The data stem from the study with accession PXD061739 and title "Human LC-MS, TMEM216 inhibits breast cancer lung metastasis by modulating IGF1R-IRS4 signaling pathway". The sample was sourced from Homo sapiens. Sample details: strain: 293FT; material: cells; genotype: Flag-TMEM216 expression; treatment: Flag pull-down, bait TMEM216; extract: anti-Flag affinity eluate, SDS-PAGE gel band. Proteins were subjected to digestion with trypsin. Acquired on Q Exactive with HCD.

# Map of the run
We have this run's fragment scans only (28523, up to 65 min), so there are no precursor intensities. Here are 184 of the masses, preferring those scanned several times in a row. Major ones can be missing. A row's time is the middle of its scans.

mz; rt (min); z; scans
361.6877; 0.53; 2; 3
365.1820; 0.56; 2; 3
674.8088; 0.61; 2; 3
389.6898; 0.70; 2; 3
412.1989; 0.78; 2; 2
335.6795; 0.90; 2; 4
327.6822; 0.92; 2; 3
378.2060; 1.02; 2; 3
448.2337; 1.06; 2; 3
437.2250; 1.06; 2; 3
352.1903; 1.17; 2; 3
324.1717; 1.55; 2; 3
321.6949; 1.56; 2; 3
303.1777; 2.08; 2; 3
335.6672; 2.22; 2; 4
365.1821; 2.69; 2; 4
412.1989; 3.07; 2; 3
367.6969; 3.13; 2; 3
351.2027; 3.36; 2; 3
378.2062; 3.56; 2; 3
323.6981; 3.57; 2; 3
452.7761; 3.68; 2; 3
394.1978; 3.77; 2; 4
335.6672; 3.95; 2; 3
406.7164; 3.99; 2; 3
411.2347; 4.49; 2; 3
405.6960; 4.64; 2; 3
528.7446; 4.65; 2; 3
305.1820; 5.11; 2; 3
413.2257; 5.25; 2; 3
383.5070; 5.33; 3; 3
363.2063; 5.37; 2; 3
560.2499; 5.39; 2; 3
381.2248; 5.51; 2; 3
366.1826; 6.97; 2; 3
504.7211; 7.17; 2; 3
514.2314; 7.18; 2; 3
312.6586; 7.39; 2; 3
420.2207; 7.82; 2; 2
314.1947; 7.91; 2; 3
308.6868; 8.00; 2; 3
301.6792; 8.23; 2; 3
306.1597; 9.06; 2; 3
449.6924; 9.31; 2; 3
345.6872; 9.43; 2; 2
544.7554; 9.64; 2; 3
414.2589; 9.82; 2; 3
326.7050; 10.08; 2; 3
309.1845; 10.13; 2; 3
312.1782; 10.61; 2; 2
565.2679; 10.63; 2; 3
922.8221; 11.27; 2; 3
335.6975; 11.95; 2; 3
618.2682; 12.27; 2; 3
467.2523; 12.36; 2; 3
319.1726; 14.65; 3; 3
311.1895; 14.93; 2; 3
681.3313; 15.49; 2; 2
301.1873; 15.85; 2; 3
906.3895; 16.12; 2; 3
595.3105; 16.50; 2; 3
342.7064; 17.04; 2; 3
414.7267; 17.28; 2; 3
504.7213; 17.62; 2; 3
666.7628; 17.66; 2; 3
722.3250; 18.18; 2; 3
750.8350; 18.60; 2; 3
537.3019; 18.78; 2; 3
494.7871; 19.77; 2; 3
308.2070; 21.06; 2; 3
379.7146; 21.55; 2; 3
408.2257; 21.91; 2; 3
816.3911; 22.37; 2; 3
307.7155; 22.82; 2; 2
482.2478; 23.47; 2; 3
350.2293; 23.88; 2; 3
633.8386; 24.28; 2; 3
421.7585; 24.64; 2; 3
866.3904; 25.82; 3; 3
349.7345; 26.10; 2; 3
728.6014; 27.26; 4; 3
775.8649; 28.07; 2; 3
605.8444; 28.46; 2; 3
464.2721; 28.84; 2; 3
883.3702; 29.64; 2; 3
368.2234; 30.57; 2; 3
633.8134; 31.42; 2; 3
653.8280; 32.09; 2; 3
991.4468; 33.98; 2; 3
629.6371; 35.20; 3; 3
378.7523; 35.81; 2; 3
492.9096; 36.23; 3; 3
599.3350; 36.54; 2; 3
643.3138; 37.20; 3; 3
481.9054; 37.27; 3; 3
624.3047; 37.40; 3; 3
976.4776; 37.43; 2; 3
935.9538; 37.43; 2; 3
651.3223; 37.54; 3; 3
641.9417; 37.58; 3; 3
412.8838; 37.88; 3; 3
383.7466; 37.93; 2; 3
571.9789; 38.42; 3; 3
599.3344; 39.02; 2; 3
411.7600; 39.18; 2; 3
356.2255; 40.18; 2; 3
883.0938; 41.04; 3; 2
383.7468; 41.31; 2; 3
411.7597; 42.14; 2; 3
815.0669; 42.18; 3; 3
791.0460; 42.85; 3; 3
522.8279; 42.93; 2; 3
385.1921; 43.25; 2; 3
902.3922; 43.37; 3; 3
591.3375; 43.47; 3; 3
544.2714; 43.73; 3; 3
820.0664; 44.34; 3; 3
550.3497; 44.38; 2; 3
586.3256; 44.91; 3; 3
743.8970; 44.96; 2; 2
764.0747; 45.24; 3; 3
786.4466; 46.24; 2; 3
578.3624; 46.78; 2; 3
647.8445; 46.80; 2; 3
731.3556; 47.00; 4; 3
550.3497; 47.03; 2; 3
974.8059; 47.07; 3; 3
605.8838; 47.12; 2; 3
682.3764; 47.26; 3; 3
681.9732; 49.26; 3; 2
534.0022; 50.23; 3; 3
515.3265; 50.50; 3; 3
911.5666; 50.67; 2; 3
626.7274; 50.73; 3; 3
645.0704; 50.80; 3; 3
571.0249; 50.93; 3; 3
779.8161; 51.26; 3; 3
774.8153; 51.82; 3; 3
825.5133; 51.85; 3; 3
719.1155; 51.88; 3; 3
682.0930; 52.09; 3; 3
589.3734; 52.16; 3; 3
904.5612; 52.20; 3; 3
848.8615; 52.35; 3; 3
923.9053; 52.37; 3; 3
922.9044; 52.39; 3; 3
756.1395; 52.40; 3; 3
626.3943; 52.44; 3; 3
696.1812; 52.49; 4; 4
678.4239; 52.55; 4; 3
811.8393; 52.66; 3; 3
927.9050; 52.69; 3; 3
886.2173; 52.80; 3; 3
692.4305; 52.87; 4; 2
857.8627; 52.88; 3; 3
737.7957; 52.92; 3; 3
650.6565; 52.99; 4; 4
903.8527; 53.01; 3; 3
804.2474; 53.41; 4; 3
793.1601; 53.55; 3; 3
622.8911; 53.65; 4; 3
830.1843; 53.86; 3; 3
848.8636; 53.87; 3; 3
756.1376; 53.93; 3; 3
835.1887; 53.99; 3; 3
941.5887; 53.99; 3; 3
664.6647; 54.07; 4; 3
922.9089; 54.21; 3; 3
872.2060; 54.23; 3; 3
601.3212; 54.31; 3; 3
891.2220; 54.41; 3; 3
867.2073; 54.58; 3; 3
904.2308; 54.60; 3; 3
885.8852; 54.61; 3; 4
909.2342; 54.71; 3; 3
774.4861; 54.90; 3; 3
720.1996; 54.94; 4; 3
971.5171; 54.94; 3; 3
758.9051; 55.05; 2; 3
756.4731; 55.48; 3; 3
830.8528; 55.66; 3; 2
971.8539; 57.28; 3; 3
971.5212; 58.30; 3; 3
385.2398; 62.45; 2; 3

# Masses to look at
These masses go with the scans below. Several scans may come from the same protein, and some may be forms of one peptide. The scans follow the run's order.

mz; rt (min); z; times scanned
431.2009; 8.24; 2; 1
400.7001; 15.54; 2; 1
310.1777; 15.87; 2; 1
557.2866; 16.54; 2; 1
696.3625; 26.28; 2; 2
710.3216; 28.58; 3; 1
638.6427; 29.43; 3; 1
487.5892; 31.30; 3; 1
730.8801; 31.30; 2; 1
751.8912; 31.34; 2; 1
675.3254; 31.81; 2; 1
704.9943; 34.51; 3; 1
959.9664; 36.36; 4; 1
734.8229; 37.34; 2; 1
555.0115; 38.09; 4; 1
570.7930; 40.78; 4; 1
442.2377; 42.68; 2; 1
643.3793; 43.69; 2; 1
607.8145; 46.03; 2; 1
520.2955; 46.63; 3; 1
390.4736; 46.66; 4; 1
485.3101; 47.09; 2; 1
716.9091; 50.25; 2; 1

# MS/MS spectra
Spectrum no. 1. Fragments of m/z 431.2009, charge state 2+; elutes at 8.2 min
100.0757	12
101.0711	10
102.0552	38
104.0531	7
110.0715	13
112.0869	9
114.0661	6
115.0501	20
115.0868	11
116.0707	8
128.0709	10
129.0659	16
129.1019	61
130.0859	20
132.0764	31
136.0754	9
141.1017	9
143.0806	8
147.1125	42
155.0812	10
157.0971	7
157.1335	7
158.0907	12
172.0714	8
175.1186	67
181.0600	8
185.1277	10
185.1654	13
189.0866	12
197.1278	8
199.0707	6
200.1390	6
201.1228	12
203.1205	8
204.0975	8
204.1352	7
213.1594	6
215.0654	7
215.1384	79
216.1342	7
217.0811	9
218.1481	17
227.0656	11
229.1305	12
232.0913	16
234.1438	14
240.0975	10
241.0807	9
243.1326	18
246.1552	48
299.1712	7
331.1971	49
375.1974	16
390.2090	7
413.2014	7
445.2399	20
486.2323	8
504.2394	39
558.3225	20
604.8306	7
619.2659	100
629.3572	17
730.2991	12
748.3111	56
Sequence: LEDEEAR (0.99)
Annotated peaks: {"imm. E": 102.0552, "imm. R-NH3": 112.0869, "y1-NH3": 158.0907, "y1": 175.1186, "a2": 215.1384, "y2-NH3": 229.1305, "b2": 243.1326, "y2": 246.1552, "y3": 375.1974, "y4-H2O": 486.2323, "y4": 504.2394, "y5": 619.2659, "y6-H2O": 730.2991, "y6": 748.3111}

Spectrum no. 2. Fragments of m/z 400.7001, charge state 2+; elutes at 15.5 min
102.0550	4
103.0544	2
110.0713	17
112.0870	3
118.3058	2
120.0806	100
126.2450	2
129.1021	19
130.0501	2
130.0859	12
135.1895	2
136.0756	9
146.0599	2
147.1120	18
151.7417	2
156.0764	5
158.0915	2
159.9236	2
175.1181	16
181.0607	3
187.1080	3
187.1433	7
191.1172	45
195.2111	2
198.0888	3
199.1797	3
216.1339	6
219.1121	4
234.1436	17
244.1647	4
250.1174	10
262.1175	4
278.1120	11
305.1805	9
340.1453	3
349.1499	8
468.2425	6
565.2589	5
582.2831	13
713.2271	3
Sequence: AFNYASK (0.99)
Annotated peaks: {"imm. F": 120.0806, "y1-H2O": 129.1021, "y1-NH3": 130.0859, "imm. Y": 136.0756, "y1": 147.1120, "a2": 191.1172, "y2-H2O": 216.1339, "b2": 219.1121, "y2": 234.1436, "int NY-CO": 250.1174, "int FN": 262.1175, "int NY": 278.1120, "y3": 305.1805, "int NYA": 349.1499, "y4": 468.2425, "y5-NH3": 565.2589, "y5": 582.2831}

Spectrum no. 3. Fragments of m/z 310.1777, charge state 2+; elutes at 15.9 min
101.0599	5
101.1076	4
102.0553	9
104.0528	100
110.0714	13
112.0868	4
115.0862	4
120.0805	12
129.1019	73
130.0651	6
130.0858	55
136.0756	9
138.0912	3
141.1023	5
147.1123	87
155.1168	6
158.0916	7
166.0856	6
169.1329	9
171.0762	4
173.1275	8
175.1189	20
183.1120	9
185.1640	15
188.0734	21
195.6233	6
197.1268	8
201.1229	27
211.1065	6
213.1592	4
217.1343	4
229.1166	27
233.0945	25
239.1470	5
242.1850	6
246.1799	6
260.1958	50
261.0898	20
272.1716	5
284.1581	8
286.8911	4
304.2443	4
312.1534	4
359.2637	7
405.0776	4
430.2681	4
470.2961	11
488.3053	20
Sequence: no reliable match

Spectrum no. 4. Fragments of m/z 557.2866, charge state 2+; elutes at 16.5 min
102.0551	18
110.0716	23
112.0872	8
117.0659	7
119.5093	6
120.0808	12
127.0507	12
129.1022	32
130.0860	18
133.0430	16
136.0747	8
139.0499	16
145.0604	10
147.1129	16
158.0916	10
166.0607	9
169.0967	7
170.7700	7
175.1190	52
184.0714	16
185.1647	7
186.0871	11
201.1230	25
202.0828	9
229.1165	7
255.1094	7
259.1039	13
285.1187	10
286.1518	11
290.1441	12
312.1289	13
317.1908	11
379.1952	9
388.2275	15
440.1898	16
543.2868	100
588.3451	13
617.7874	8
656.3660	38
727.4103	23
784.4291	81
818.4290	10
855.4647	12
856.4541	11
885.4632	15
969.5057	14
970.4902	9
Sequence: GSGGAGALPEAAR (0.99)
Annotated peaks: {"imm. E": 102.0551, "imm. R-NH3": 112.0872, "a2": 117.0659, "b2-H2O": 127.0507, "b2": 145.0604, "y1-NH3": 158.0916, "y1": 175.1190, "b3-H2O": 184.0714, "int GGA": 186.0871, "b3": 202.0828, "b4": 259.1039, "b5-H2O": 312.1289, "y3": 317.1908, "b7-H2O": 440.1898, "y5": 543.2868, "y6": 656.3660, "y7": 727.4103, "y8": 784.4291, "y9": 855.4647, "y11": 969.5057}

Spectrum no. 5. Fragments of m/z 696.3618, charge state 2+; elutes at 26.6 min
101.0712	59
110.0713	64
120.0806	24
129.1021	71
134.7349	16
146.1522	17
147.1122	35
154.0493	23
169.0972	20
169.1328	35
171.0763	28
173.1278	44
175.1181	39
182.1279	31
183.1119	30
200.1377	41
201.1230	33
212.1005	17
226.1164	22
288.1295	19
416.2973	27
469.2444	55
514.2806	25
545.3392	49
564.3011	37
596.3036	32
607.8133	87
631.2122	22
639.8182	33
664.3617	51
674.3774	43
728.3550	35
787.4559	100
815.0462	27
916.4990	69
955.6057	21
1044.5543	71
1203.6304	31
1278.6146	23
Sequence: ISM[+15.9949]QELEELRK (0.99)
Annotated peaks: {"imm. Q": 101.0712, "y1-H2O": 129.1021, "y1": 147.1122, "a2": 173.1278, "b2-H2O": 183.1119, "b2": 201.1230, "y3": 416.2973, "y8-NH3(2+)": 514.2806, "y4": 545.3392, "y9-CH4SO(2+)": 564.3011, "y9(2+)": 596.3036, "y10(2+)": 639.8182, "p-CH4SO(2+)": 664.3617, "y5": 674.3774, "y6": 787.4559, "y7": 916.4990, "y8": 1044.5543, "y10": 1278.6146}

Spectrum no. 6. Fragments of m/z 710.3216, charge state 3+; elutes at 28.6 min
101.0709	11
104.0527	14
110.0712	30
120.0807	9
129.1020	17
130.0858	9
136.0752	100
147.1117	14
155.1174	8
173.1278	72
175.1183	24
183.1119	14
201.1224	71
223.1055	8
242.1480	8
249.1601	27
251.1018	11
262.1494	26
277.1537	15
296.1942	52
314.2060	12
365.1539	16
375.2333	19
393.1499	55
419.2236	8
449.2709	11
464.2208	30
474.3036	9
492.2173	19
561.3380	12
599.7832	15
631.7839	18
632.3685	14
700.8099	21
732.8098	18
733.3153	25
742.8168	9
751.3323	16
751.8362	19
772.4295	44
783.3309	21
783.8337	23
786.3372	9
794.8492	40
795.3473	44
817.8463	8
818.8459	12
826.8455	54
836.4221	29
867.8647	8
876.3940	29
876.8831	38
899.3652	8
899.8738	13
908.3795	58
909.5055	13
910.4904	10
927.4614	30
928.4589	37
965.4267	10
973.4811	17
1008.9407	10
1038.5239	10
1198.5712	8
Sequence: LSIYSTSDC[+57.0215]EHGM[+15.9949]ASVISR (0.90)
Annotated peaks: {"imm. M": 104.0527, "imm. H": 110.0712, "imm. Y": 136.0752, "a2": 173.1278, "y1": 175.1183, "b2-H2O": 183.1119, "b2": 201.1224, "int YS-CO": 223.1055, "int IY-CO": 249.1601, "int YS": 251.1018, "y2": 262.1494, "int IY": 277.1537, "b3-H2O": 296.1942, "b3": 314.2060, "y3": 375.2333, "y4": 474.3036, "y5": 561.3380, "y11-CH4SO(2+)": 599.7832, "y11(2+)": 631.7839, "y6": 632.3685, "y13-CH4SO(2+)": 700.8099, "y13(2+)": 732.8098, "y13(2+)+i": 733.3153, "y14-CH4SO(2+)": 751.3323, "y14-CH4SO(2+)+i": 751.8362, "y8-CH4SO": 772.4295, "y14(2+)": 783.3309, "y14(2+)+i": 783.8337, "y15-CH4SO(2+)": 794.8492, "y15-CH4SO(2+)+i": 795.3473, "y15-H2O(2+)": 817.8463, "y15(2+)": 826.8455, "y8": 836.4221, "y16-H2O(2+)": 899.3652, "y16-NH3(2+)": 899.8738, "y16(2+)": 908.3795, "y9": 973.4811, "y10-CH4SO": 1038.5239}

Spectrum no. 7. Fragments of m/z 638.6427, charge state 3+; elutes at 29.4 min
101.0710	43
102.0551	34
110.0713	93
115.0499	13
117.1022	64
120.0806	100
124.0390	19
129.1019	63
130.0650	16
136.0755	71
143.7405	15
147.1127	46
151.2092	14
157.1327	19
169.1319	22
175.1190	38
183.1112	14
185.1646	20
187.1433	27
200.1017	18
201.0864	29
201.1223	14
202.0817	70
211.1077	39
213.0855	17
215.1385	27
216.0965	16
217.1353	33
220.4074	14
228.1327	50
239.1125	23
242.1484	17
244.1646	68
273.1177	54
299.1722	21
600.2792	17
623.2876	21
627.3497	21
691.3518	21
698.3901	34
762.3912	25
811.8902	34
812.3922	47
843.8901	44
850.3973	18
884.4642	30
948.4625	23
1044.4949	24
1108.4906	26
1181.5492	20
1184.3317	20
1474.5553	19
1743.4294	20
Sequence: VQAELQHC[+57.0215]WALQM[+15.9949]QR (0.99)
Annotated peaks: {"imm. Q": 101.0710, "imm. E": 102.0551, "imm. H": 110.0713, "y1": 175.1190, "b2-NH3": 211.1077, "b2": 228.1327, "b3": 299.1722, "y9(2+)": 623.2876, "y5-CH4SO": 627.3497, "y5": 691.3518, "y6-CH4SO": 698.3901, "y6": 762.3912, "y13-CH4SO(2+)": 811.8902, "y13-CH4SO(2+)+i": 812.3922, "y13(2+)": 843.8901, "y7-CH4SO": 884.4642, "y7": 948.4625, "y8-CH4SO": 1044.4949, "y8": 1108.4906, "y9-CH4SO": 1181.5492}

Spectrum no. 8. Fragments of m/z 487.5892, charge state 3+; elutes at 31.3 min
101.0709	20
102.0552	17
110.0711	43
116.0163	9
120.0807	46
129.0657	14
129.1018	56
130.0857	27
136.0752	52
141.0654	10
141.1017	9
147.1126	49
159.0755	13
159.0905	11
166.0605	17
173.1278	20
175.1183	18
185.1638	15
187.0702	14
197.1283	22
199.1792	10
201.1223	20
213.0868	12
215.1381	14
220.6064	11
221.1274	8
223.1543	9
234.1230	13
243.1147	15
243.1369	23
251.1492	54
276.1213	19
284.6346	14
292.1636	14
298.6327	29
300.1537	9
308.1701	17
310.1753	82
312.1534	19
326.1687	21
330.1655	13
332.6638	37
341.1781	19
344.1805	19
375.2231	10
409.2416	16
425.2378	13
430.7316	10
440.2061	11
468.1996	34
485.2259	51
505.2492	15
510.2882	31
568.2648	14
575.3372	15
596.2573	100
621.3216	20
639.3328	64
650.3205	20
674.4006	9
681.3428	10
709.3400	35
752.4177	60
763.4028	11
Sequence: IHGC[+57.0215]QILETVYK (0.99)
Annotated peaks: {"imm. Q": 101.0709, "imm. E": 102.0552, "imm. H": 110.0711, "y1-H2O": 129.1018, "y1-NH3": 130.0857, "imm. Y": 136.0752, "y1": 147.1126, "int TV-CO": 173.1278, "int TV": 201.1223, "a2": 223.1543, "b2": 251.1492, "y2-H2O": 292.1636, "b5(2+)": 298.6327, "b3": 308.1701, "y2": 310.1753, "int ETV-H2O": 312.1534, "int LET-H2O": 326.1687, "int ETV": 330.1655, "int LET": 344.1805, "y3": 409.2416, "a4": 440.2061, "b4": 468.1996, "y4": 510.2882, "a5": 568.2648, "b5": 596.2573, "y5-H2O": 621.3216, "y5": 639.3328, "a6": 681.3428, "b6": 709.3400, "y6": 752.4177}

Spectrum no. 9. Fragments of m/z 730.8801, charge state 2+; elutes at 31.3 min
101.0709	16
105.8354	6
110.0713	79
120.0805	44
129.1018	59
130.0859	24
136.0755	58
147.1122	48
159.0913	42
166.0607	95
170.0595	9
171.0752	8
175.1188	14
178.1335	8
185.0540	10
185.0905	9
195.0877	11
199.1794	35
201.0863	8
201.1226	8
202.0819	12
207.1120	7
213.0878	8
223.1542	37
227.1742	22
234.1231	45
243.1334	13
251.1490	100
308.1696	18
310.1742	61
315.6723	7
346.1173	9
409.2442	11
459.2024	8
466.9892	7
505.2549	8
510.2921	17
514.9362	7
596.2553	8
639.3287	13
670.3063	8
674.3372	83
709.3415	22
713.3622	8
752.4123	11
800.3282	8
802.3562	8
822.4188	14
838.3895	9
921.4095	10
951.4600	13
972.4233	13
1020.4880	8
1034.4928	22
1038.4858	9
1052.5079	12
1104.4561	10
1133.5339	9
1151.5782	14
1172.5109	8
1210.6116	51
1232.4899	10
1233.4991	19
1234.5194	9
Same neutral mass as scan 8, in a different charge state and at about the same time. Recurring here: that scan's b5, b6, y1, y2, y3, y4, y5 and y6.
Sequence: IHGC[+57.0215]QILETVYK (0.99)
Annotated peaks: {"imm. Q": 101.0709, "imm. H": 110.0713, "y1-H2O": 129.1018, "y1-NH3": 130.0859, "imm. Y": 136.0755, "y1": 147.1122, "int HG": 195.0877, "int IL-CO": 199.1794, "int TV": 201.1226, "a2": 223.1542, "int IL": 227.1742, "int LE": 243.1334, "b2": 251.1490, "b3": 308.1696, "y2": 310.1742, "int GC[+57.0215]Q": 346.1173, "y3": 409.2442, "int GC[+57.0215]QI": 459.2024, "y4": 510.2921, "b5": 596.2553, "y5": 639.3287, "y11(2+)": 674.3372, "b6": 709.3415, "y6": 752.4123, "b7": 822.4188, "b8": 951.4600, "b9-H2O": 1034.4928, "b9": 1052.5079, "b10": 1151.5782, "y10": 1210.6116}

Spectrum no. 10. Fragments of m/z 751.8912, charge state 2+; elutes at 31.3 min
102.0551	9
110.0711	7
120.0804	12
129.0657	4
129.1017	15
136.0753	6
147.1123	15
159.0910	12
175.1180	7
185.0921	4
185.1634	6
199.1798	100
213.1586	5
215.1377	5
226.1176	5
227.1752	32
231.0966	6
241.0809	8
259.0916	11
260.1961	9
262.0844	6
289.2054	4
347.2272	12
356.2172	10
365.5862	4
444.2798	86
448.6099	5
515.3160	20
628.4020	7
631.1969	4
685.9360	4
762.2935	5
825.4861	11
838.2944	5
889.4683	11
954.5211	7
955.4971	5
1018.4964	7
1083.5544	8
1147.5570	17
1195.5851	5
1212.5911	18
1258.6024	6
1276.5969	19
Sequence: LIEEENM[+15.9949]LAPSLK (0.99)
Annotated peaks: {"imm. E": 102.0551, "y1-H2O": 129.1017, "y1": 147.1123, "int PS": 185.0921, "a2": 199.1798, "b2": 227.1752, "int EE-CO": 231.0966, "int EE-H2O": 241.0809, "int EE": 259.0916, "y2": 260.1961, "int NM[+15.9949]": 262.0844, "y3": 347.2272, "b3": 356.2172, "y4": 444.2798, "y5": 515.3160, "y6": 628.4020, "y8": 889.4683, "y9-CH4SO": 954.5211, "y10": 1147.5570, "y11-H2O": 1258.6024, "y11": 1276.5969}

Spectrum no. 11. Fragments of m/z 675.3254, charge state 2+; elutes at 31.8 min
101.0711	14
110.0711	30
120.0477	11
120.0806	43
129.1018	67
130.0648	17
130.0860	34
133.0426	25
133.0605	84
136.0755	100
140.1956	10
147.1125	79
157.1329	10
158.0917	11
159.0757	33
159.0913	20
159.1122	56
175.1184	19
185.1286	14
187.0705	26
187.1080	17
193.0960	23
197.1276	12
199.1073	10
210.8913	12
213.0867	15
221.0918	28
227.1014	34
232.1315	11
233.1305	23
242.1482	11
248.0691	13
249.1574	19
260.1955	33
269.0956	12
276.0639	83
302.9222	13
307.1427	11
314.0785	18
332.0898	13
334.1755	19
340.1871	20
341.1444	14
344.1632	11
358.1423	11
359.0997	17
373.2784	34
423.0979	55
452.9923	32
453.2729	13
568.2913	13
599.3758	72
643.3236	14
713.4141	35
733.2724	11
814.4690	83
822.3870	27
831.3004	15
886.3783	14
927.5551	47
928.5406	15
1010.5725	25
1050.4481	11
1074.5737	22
Sequence: DC[+57.0215]M[+15.9949]LTNPELLK (0.99)
Annotated peaks: {"y1-H2O": 129.1018, "y1-NH3": 130.0860, "imm. C(cam)": 133.0426, "y1": 147.1125, "a2": 248.0691, "y2": 260.1955, "b2": 276.0639, "int PEL": 340.1871, "int NPE": 341.1444, "b3-CH4SO": 359.0997, "y3": 373.2784, "b3": 423.0979, "y5": 599.3758, "p-CH4SO(2+)": 643.3236, "y6": 713.4141, "b6-H2O": 733.2724, "y7": 814.4690, "b7-NH3": 831.3004, "y8": 927.5551, "y9": 1074.5737}

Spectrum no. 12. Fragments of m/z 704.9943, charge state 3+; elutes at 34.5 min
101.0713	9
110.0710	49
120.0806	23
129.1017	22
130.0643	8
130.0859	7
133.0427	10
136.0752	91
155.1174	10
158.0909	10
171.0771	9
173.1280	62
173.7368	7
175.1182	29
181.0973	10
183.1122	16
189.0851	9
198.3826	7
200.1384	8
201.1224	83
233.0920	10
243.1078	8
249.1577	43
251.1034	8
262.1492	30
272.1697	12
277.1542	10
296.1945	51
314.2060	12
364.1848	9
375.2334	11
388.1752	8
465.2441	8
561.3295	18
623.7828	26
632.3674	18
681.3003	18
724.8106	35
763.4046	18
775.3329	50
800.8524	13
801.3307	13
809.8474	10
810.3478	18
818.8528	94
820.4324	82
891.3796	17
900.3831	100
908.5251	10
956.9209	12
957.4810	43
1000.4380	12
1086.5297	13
Relative to scan 6, this peptide measures about 15.98 Da lighter. The peaks in common include that scan's b2, b3, y1, y2, y3, y5 and y6. Moved by the same mass, divided by the ion's charge: that scan's y8 to 820.4324, y9 to 957.4810, y11(2+) to 623.7828, y13(2+) to 724.8106, y14(2+) to 775.3329.
Sequence: LSIYSTSDC[+57.0215]EHGMASVISR (0.99)
Annotated peaks: {"imm. H": 110.0710, "imm. C(cam)": 133.0427, "imm. Y": 136.0752, "y1-NH3": 158.0909, "int ST-H2O": 171.0771, "a2": 173.1280, "y1": 175.1182, "b2-H2O": 183.1122, "int ST": 189.0851, "b2": 201.1224, "int YS-H2O": 233.0920, "int IY-CO": 249.1577, "int YS": 251.1034, "y2": 262.1492, "int IY": 277.1542, "b3-H2O": 296.1945, "b3": 314.2060, "int SIY": 364.1848, "y3": 375.2334, "y5": 561.3295, "y11(2+)": 623.7828, "y6": 632.3674, "y12(2+)": 681.3003, "y13(2+)": 724.8106, "y7": 763.4046, "y14(2+)": 775.3329, "y15-H2O(2+)": 809.8474, "y15-NH3(2+)": 810.3478, "y15(2+)": 818.8528, "y8": 820.4324, "y16-H2O(2+)": 891.3796, "y16(2+)": 900.3831, "y17(2+)": 956.9209, "y9": 957.4810, "y18(2+)": 1000.4380, "y10": 1086.5297}

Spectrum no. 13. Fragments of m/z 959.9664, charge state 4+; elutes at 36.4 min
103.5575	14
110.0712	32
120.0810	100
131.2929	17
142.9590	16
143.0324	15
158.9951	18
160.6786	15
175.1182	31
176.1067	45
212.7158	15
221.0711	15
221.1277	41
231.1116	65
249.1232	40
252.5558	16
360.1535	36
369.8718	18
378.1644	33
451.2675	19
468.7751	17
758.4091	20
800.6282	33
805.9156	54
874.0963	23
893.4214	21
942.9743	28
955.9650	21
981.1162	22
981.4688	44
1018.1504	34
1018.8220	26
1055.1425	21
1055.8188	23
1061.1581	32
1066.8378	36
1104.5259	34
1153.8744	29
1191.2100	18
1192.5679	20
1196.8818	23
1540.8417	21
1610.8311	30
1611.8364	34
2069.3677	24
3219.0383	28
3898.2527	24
Sequence: FTEFIEQYTGHVQQQDHHPSQQGQGGLHGIYLR via the M+1 peak (0.90)
Annotated peaks: {"imm. H": 110.0712, "imm. F": 120.0810, "y1": 175.1182, "a2": 221.1277, "b2-H2O": 231.1116, "b2": 249.1232, "b3-H2O": 360.1535, "b3": 378.1644, "y3": 451.2675, "y15(2+)": 805.9156, "y23(3+)": 874.0963, "y17(2+)": 942.9743, "y28(3+)": 1066.8378, "y29(3+)": 1104.5259, "y21(2+)": 1192.5679, "y15": 1610.8311, "y15+i": 1611.8364}

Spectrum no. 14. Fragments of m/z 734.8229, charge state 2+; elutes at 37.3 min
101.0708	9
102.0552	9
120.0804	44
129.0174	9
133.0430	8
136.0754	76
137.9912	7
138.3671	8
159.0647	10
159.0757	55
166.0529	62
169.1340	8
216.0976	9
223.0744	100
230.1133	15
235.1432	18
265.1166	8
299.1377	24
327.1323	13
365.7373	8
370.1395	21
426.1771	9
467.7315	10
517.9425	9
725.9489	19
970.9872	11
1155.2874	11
Sequence: YYTQAGGTLGSFGM[+15.9949] (0.90)
Annotated peaks: {"imm. Q": 101.0708, "y1-CH4SO": 102.0552, "imm. F": 120.0804, "imm. Y": 136.0754, "y2-CH4SO": 159.0757, "y1": 166.0529, "int GGT": 216.0976, "y2": 223.0744, "int TQ": 230.1133, "int YT": 265.1166, "a2": 299.1377, "b2": 327.1323, "y3": 370.1395}

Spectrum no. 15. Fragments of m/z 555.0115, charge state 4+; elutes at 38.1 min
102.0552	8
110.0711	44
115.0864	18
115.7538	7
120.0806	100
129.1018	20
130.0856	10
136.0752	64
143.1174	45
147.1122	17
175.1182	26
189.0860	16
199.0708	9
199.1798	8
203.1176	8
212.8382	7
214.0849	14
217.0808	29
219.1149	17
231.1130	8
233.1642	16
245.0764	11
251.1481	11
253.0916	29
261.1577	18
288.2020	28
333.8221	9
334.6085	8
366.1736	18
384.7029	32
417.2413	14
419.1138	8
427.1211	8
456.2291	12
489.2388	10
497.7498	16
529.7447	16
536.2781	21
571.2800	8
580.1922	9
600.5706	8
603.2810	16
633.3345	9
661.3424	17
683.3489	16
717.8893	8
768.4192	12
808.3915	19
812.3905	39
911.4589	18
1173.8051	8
Sequence: GIIHDPYSEFM[+15.9949]VEEHELR (0.99)
Annotated peaks: {"imm. E": 102.0552, "imm. H": 110.0711, "imm. F": 120.0806, "imm. Y": 136.0752, "a2": 143.1174, "y1": 175.1182, "int SE-CO": 189.0860, "int SE-H2O": 199.0708, "int SE": 217.0808, "int IH": 251.1481, "int HD": 253.0916, "y2": 288.2020, "int IHD": 366.1736, "y3": 417.2413, "y7(2+)": 456.2291, "y8-CH4SO(2+)": 497.7498, "y8(2+)": 529.7447, "b5": 536.2781, "b10-H2O(2+)": 571.2800, "y9(2+)": 603.2810, "b6": 633.3345, "y5": 683.3489, "y6": 812.3905, "y7": 911.4589}

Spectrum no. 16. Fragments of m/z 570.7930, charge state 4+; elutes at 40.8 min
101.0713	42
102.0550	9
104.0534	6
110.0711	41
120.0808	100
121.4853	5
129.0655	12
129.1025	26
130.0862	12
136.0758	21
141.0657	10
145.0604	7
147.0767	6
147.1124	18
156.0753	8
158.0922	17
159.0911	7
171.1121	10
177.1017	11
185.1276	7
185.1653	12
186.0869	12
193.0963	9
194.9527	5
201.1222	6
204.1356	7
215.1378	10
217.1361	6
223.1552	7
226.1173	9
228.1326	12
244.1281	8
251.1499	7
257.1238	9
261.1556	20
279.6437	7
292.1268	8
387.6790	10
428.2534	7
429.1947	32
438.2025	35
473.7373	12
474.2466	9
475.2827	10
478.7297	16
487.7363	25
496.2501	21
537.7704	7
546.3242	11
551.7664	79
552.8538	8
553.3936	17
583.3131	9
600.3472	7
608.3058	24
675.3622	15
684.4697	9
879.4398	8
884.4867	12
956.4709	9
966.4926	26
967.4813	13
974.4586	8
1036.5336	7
Sequence: HLAEHADTVQLVSGFEATINK (0.99)
Annotated peaks: {"imm. Q": 101.0713, "imm. E": 102.0550, "imm. H": 110.0711, "imm. F": 120.0808, "y1-H2O": 129.1025, "y1-NH3": 130.0862, "int SG": 145.0604, "y1": 147.1124, "int LA": 185.1276, "int TV": 201.1222, "int TI": 215.1378, "a2": 223.1552, "b4(2+)": 226.1173, "int VQ": 228.1326, "y2-NH3": 244.1281, "b2": 251.1499, "y2": 261.1556, "int SGF": 292.1268, "b7(2+)": 387.6790, "b8-H2O(2+)": 429.1947, "b8(2+)": 438.2025, "y4": 475.2827, "b9-H2O(2+)": 478.7297, "b9(2+)": 487.7363, "y5": 546.3242, "b10(2+)": 551.7664, "b11(2+)": 608.3058, "y6": 675.3622, "y8": 879.4398, "b9-H2O": 956.4709, "y9": 966.4926, "b9": 974.4586}

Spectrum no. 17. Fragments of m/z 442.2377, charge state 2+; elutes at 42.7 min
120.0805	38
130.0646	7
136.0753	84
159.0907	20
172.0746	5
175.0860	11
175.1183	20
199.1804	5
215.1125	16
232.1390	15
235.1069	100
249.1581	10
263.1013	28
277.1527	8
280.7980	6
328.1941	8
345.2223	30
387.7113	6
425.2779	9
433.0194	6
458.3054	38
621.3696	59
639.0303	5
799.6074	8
Sequence: DFYLLGR (0.99)
Annotated peaks: {"imm. F": 120.0805, "imm. Y": 136.0753, "y1": 175.1183, "y2-NH3": 215.1125, "y2": 232.1390, "a2": 235.1069, "int YL-CO": 249.1581, "b2": 263.1013, "int YL": 277.1527, "y3-NH3": 328.1941, "y3": 345.2223, "y4": 458.3054, "y5": 621.3696}

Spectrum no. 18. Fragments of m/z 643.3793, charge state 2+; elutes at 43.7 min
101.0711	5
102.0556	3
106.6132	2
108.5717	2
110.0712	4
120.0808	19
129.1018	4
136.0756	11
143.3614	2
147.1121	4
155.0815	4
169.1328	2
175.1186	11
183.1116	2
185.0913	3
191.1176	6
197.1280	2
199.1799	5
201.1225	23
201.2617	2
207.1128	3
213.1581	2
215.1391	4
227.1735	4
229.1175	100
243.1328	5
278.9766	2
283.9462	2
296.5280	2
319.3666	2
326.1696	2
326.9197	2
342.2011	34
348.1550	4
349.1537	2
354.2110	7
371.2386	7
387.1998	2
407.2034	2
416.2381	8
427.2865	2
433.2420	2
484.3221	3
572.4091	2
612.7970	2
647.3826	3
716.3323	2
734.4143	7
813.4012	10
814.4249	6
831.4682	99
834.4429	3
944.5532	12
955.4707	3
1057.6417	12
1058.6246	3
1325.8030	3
Sequence: VEILPSYIPVR (0.99)
Annotated peaks: {"imm. E": 102.0556, "imm. Y": 136.0756, "int PV-CO": 169.1328, "y1": 175.1186, "int PS": 185.0913, "int PV": 197.1280, "int IL-CO": 199.1799, "a2": 201.1225, "int EI-CO": 215.1391, "int IL": 227.1735, "b2": 229.1175, "int EI": 243.1328, "b3": 342.2011, "int PSY": 348.1550, "y3-NH3": 354.2110, "y3": 371.2386, "y7(2+)": 416.2381, "y4": 484.3221, "y5": 647.3826, "y6": 734.4143, "y7": 831.4682, "y8": 944.5532, "y9": 1057.6417}

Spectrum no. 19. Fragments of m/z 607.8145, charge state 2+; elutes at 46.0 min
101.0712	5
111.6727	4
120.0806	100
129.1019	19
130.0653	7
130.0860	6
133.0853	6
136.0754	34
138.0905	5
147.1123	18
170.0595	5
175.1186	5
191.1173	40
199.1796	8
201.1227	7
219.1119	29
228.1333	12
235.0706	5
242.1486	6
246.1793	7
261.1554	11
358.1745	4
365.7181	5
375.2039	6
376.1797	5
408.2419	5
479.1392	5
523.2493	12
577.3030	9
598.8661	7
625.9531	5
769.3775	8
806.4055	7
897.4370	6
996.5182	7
Sequence: AFVQFVFDNK (0.99)
Annotated peaks: {"imm. Q": 101.0712, "imm. F": 120.0806, "y1-H2O": 129.1019, "y1-NH3": 130.0860, "y1": 147.1123, "a2": 191.1173, "b2": 219.1119, "int VQ": 228.1333, "y2": 261.1554, "y3-H2O": 358.1745, "int FVQ": 375.2039, "y3": 376.1797, "y4": 523.2493, "y6": 769.3775, "y7": 897.4370, "y8": 996.5182}

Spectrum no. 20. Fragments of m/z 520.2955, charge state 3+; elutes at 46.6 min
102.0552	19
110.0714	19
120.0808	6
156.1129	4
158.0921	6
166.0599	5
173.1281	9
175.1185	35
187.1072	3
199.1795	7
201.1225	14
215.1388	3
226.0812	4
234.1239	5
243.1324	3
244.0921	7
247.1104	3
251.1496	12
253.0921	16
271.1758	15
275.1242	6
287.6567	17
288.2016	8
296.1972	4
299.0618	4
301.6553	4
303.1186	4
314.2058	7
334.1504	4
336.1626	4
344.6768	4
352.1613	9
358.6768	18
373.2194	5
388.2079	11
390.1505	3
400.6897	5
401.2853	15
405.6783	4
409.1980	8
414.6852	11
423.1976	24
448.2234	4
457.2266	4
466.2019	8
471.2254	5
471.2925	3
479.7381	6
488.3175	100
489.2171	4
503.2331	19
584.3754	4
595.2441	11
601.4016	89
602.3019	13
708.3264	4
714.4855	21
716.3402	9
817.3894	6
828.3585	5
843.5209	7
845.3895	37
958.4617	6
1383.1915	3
Sequence: IHHDVNELLSLLR (0.99)
Annotated peaks: {"imm. E": 102.0552, "imm. H": 110.0714, "y1-NH3": 158.0921, "int LS-CO": 173.1281, "y1": 175.1185, "int LS": 201.1225, "int EL-CO": 215.1388, "int NE-H2O": 226.0812, "int EL": 243.1324, "int NE": 244.0921, "b2": 251.1496, "int HD": 253.0921, "y2-NH3": 271.1758, "int HH": 275.1242, "y2": 288.2016, "int LLS-H2O": 296.1972, "b5(2+)": 301.6553, "int LLS": 314.2058, "int HDV": 352.1613, "b6(2+)": 358.6768, "b3": 388.2079, "int HHD": 390.1505, "y3": 401.2853, "b7-NH3(2+)": 414.6852, "b7(2+)": 423.1976, "int HDVN": 466.2019, "b8-NH3(2+)": 471.2254, "y4-NH3": 471.2925, "b8(2+)": 479.7381, "y4": 488.3175, "int HHDV": 489.2171, "b4": 503.2331, "y5-NH3": 584.3754, "y5": 601.4016, "b5": 602.3019, "y6": 714.4855, "b6": 716.3402, "a7": 817.3894, "b7-NH3": 828.3585, "y7": 843.5209, "b7": 845.3895}

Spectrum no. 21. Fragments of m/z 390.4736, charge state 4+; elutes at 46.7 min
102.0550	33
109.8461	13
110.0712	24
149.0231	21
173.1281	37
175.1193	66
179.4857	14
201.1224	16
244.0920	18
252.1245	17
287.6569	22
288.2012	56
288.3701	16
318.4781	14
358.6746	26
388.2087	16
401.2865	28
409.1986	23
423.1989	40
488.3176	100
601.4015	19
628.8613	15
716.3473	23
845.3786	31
Same neutral mass as scan 20, at another charge and at about the same time. Shared peaks include scan 20's b6(2+), b7, b7(2+), y1, y2, y3, y4 and y5.
Sequence: IHHDVNELLSLLR (0.99)
Annotated peaks: {"imm. E": 102.0550, "imm. H": 110.0712, "int LS-CO": 173.1281, "y1": 175.1193, "int LS": 201.1224, "int NE": 244.0920, "b4(2+)": 252.1245, "y2": 288.2012, "b6(2+)": 358.6746, "b3": 388.2087, "y3": 401.2865, "b7(2+)": 423.1989, "y4": 488.3176, "y5": 601.4015, "b6": 716.3473, "b7": 845.3786}

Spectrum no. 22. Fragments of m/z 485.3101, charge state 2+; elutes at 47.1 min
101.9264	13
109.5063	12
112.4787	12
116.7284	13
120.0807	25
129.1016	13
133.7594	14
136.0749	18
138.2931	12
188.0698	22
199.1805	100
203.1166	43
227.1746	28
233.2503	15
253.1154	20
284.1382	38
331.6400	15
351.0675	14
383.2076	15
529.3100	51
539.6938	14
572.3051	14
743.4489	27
Sequence: LLLTPWVK (0.30)
Annotated peaks: {"y1-H2O": 129.1016, "a2": 199.1805, "b2": 227.1746, "int PWV": 383.2076, "y4": 529.3100, "y6": 743.4489}

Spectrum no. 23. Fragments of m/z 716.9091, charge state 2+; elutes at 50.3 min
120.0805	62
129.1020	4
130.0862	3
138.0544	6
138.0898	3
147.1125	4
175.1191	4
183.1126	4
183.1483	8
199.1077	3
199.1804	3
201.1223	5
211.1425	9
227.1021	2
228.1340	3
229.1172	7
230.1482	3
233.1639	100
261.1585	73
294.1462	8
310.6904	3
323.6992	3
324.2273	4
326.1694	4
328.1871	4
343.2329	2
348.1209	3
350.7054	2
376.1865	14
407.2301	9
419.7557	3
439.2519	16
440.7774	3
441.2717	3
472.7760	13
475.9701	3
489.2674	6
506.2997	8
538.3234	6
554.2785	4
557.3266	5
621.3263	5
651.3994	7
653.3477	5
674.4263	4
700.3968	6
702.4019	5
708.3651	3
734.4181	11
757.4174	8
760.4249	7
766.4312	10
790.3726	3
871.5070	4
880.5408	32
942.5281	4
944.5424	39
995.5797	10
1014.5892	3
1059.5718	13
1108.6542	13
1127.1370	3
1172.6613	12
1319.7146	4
Sequence: IFLDPLLDVLM[+15.9949]K (0.99)
Annotated peaks: {"imm. F": 120.0805, "y1-H2O": 129.1020, "y1-NH3": 130.0862, "y1": 147.1125, "int PL-CO": 183.1483, "int LD-CO": 201.1223, "int PL": 211.1425, "int LD": 229.1172, "y2-CH4SO": 230.1482, "a2": 233.1639, "b2": 261.1585, "y2": 294.1462, "int PLL": 324.2273, "int LDP": 326.1694, "int LDV": 328.1871, "y3-CH4SO": 343.2329, "int FLD": 376.1865, "y3": 407.2301, "int LDPL": 439.2519, "y8-CH4SO(2+)": 440.7774, "int LLDV": 441.2717, "y8(2+)": 472.7760, "b4": 489.2674, "y4": 506.2997, "int PLLDV": 538.3234, "y5-CH4SO": 557.3266, "y5": 621.3263, "y6": 734.4181, "y8-CH4SO": 880.5408, "y8": 944.5424, "y9-CH4SO": 995.5797, "y9": 1059.5718, "y10-CH4SO": 1108.6542, "y10": 1172.6613, "y11": 1319.7146}

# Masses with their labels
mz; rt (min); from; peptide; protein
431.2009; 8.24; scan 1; LEDEEAR; TARBP1
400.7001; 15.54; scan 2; AFNYASK; TUBGCP2
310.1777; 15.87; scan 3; unlabelled; -
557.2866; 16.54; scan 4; GSGGAGALPEAAR; TARBP1
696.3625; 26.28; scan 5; ISM[+15.9949]QELEELRK; TUBGCP2
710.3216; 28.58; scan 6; LSIYSTSDC[+57.0215]EHGM[+15.9949]ASVISR; TUBGCP2
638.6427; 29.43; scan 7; VQAELQHC[+57.0215]WALQM[+15.9949]QR; TUBGCP4
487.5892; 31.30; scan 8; IHGC[+57.0215]QILETVYK; TUBGCP4
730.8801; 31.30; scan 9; IHGC[+57.0215]QILETVYK; TUBGCP4
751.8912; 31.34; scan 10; LIEEENM[+15.9949]LAPSLK; TUBGCP4
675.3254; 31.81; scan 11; DC[+57.0215]M[+15.9949]LTNPELLK; TUBGCP2
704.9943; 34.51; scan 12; LSIYSTSDC[+57.0215]EHGMASVISR; TUBGCP2
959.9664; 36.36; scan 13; FTEFIEQYTGHVQQQDHHPSQQGQGGLHGIYLR via the M+1 peak; TUBGCP4
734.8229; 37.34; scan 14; YYTQAGGTLGSFGM[+15.9949]; TUBGCP4
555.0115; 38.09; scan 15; GIIHDPYSEFM[+15.9949]VEEHELR; TUBGCP2
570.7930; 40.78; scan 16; HLAEHADTVQLVSGFEATINK; TUBGCP2
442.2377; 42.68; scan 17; DFYLLGR; TUBGCP4
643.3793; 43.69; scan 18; VEILPSYIPVR; TUBGCP4
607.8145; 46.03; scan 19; AFVQFVFDNK; TARBP1
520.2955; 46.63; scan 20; IHHDVNELLSLLR; TUBGCP2
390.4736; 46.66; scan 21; IHHDVNELLSLLR; TUBGCP2
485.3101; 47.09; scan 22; LLLTPWVK (only a guess); EIF3A, if the peptide is right
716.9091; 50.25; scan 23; IFLDPLLDVLM[+15.9949]K; TARBP1

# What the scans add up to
- Scans 1, 4, 19 and 23: 4 peptides of tRNA (guanosine(18)-2'-O)-methyltransferase TARBP1 (TARBP1, Q13395). These scans cover residues 43-62, 665-676 and 993-1002 of its 1621 residues.
- Scans 2, 5, 6, 11, 12, 15, 16, 20 and 21: 7 peptides of Gamma-tubulin complex component 2 (TUBGCP2, Q9BSJ2). These scans cover residues 6-18, 129-139, 398-415, 491-497, 736-746, 804-824 and 840-858 of its 902 residues.
- Scans 7, 8, 9, 10, 13, 14, 17 and 18: 7 peptides of Gamma-tubulin complex component 4 (TUBGCP4, Q9UGJ1). These scans cover residues 55-87, 148-159, 243-255, 261-271, 359-365, 488-502 and 654-667 of its 667 residues.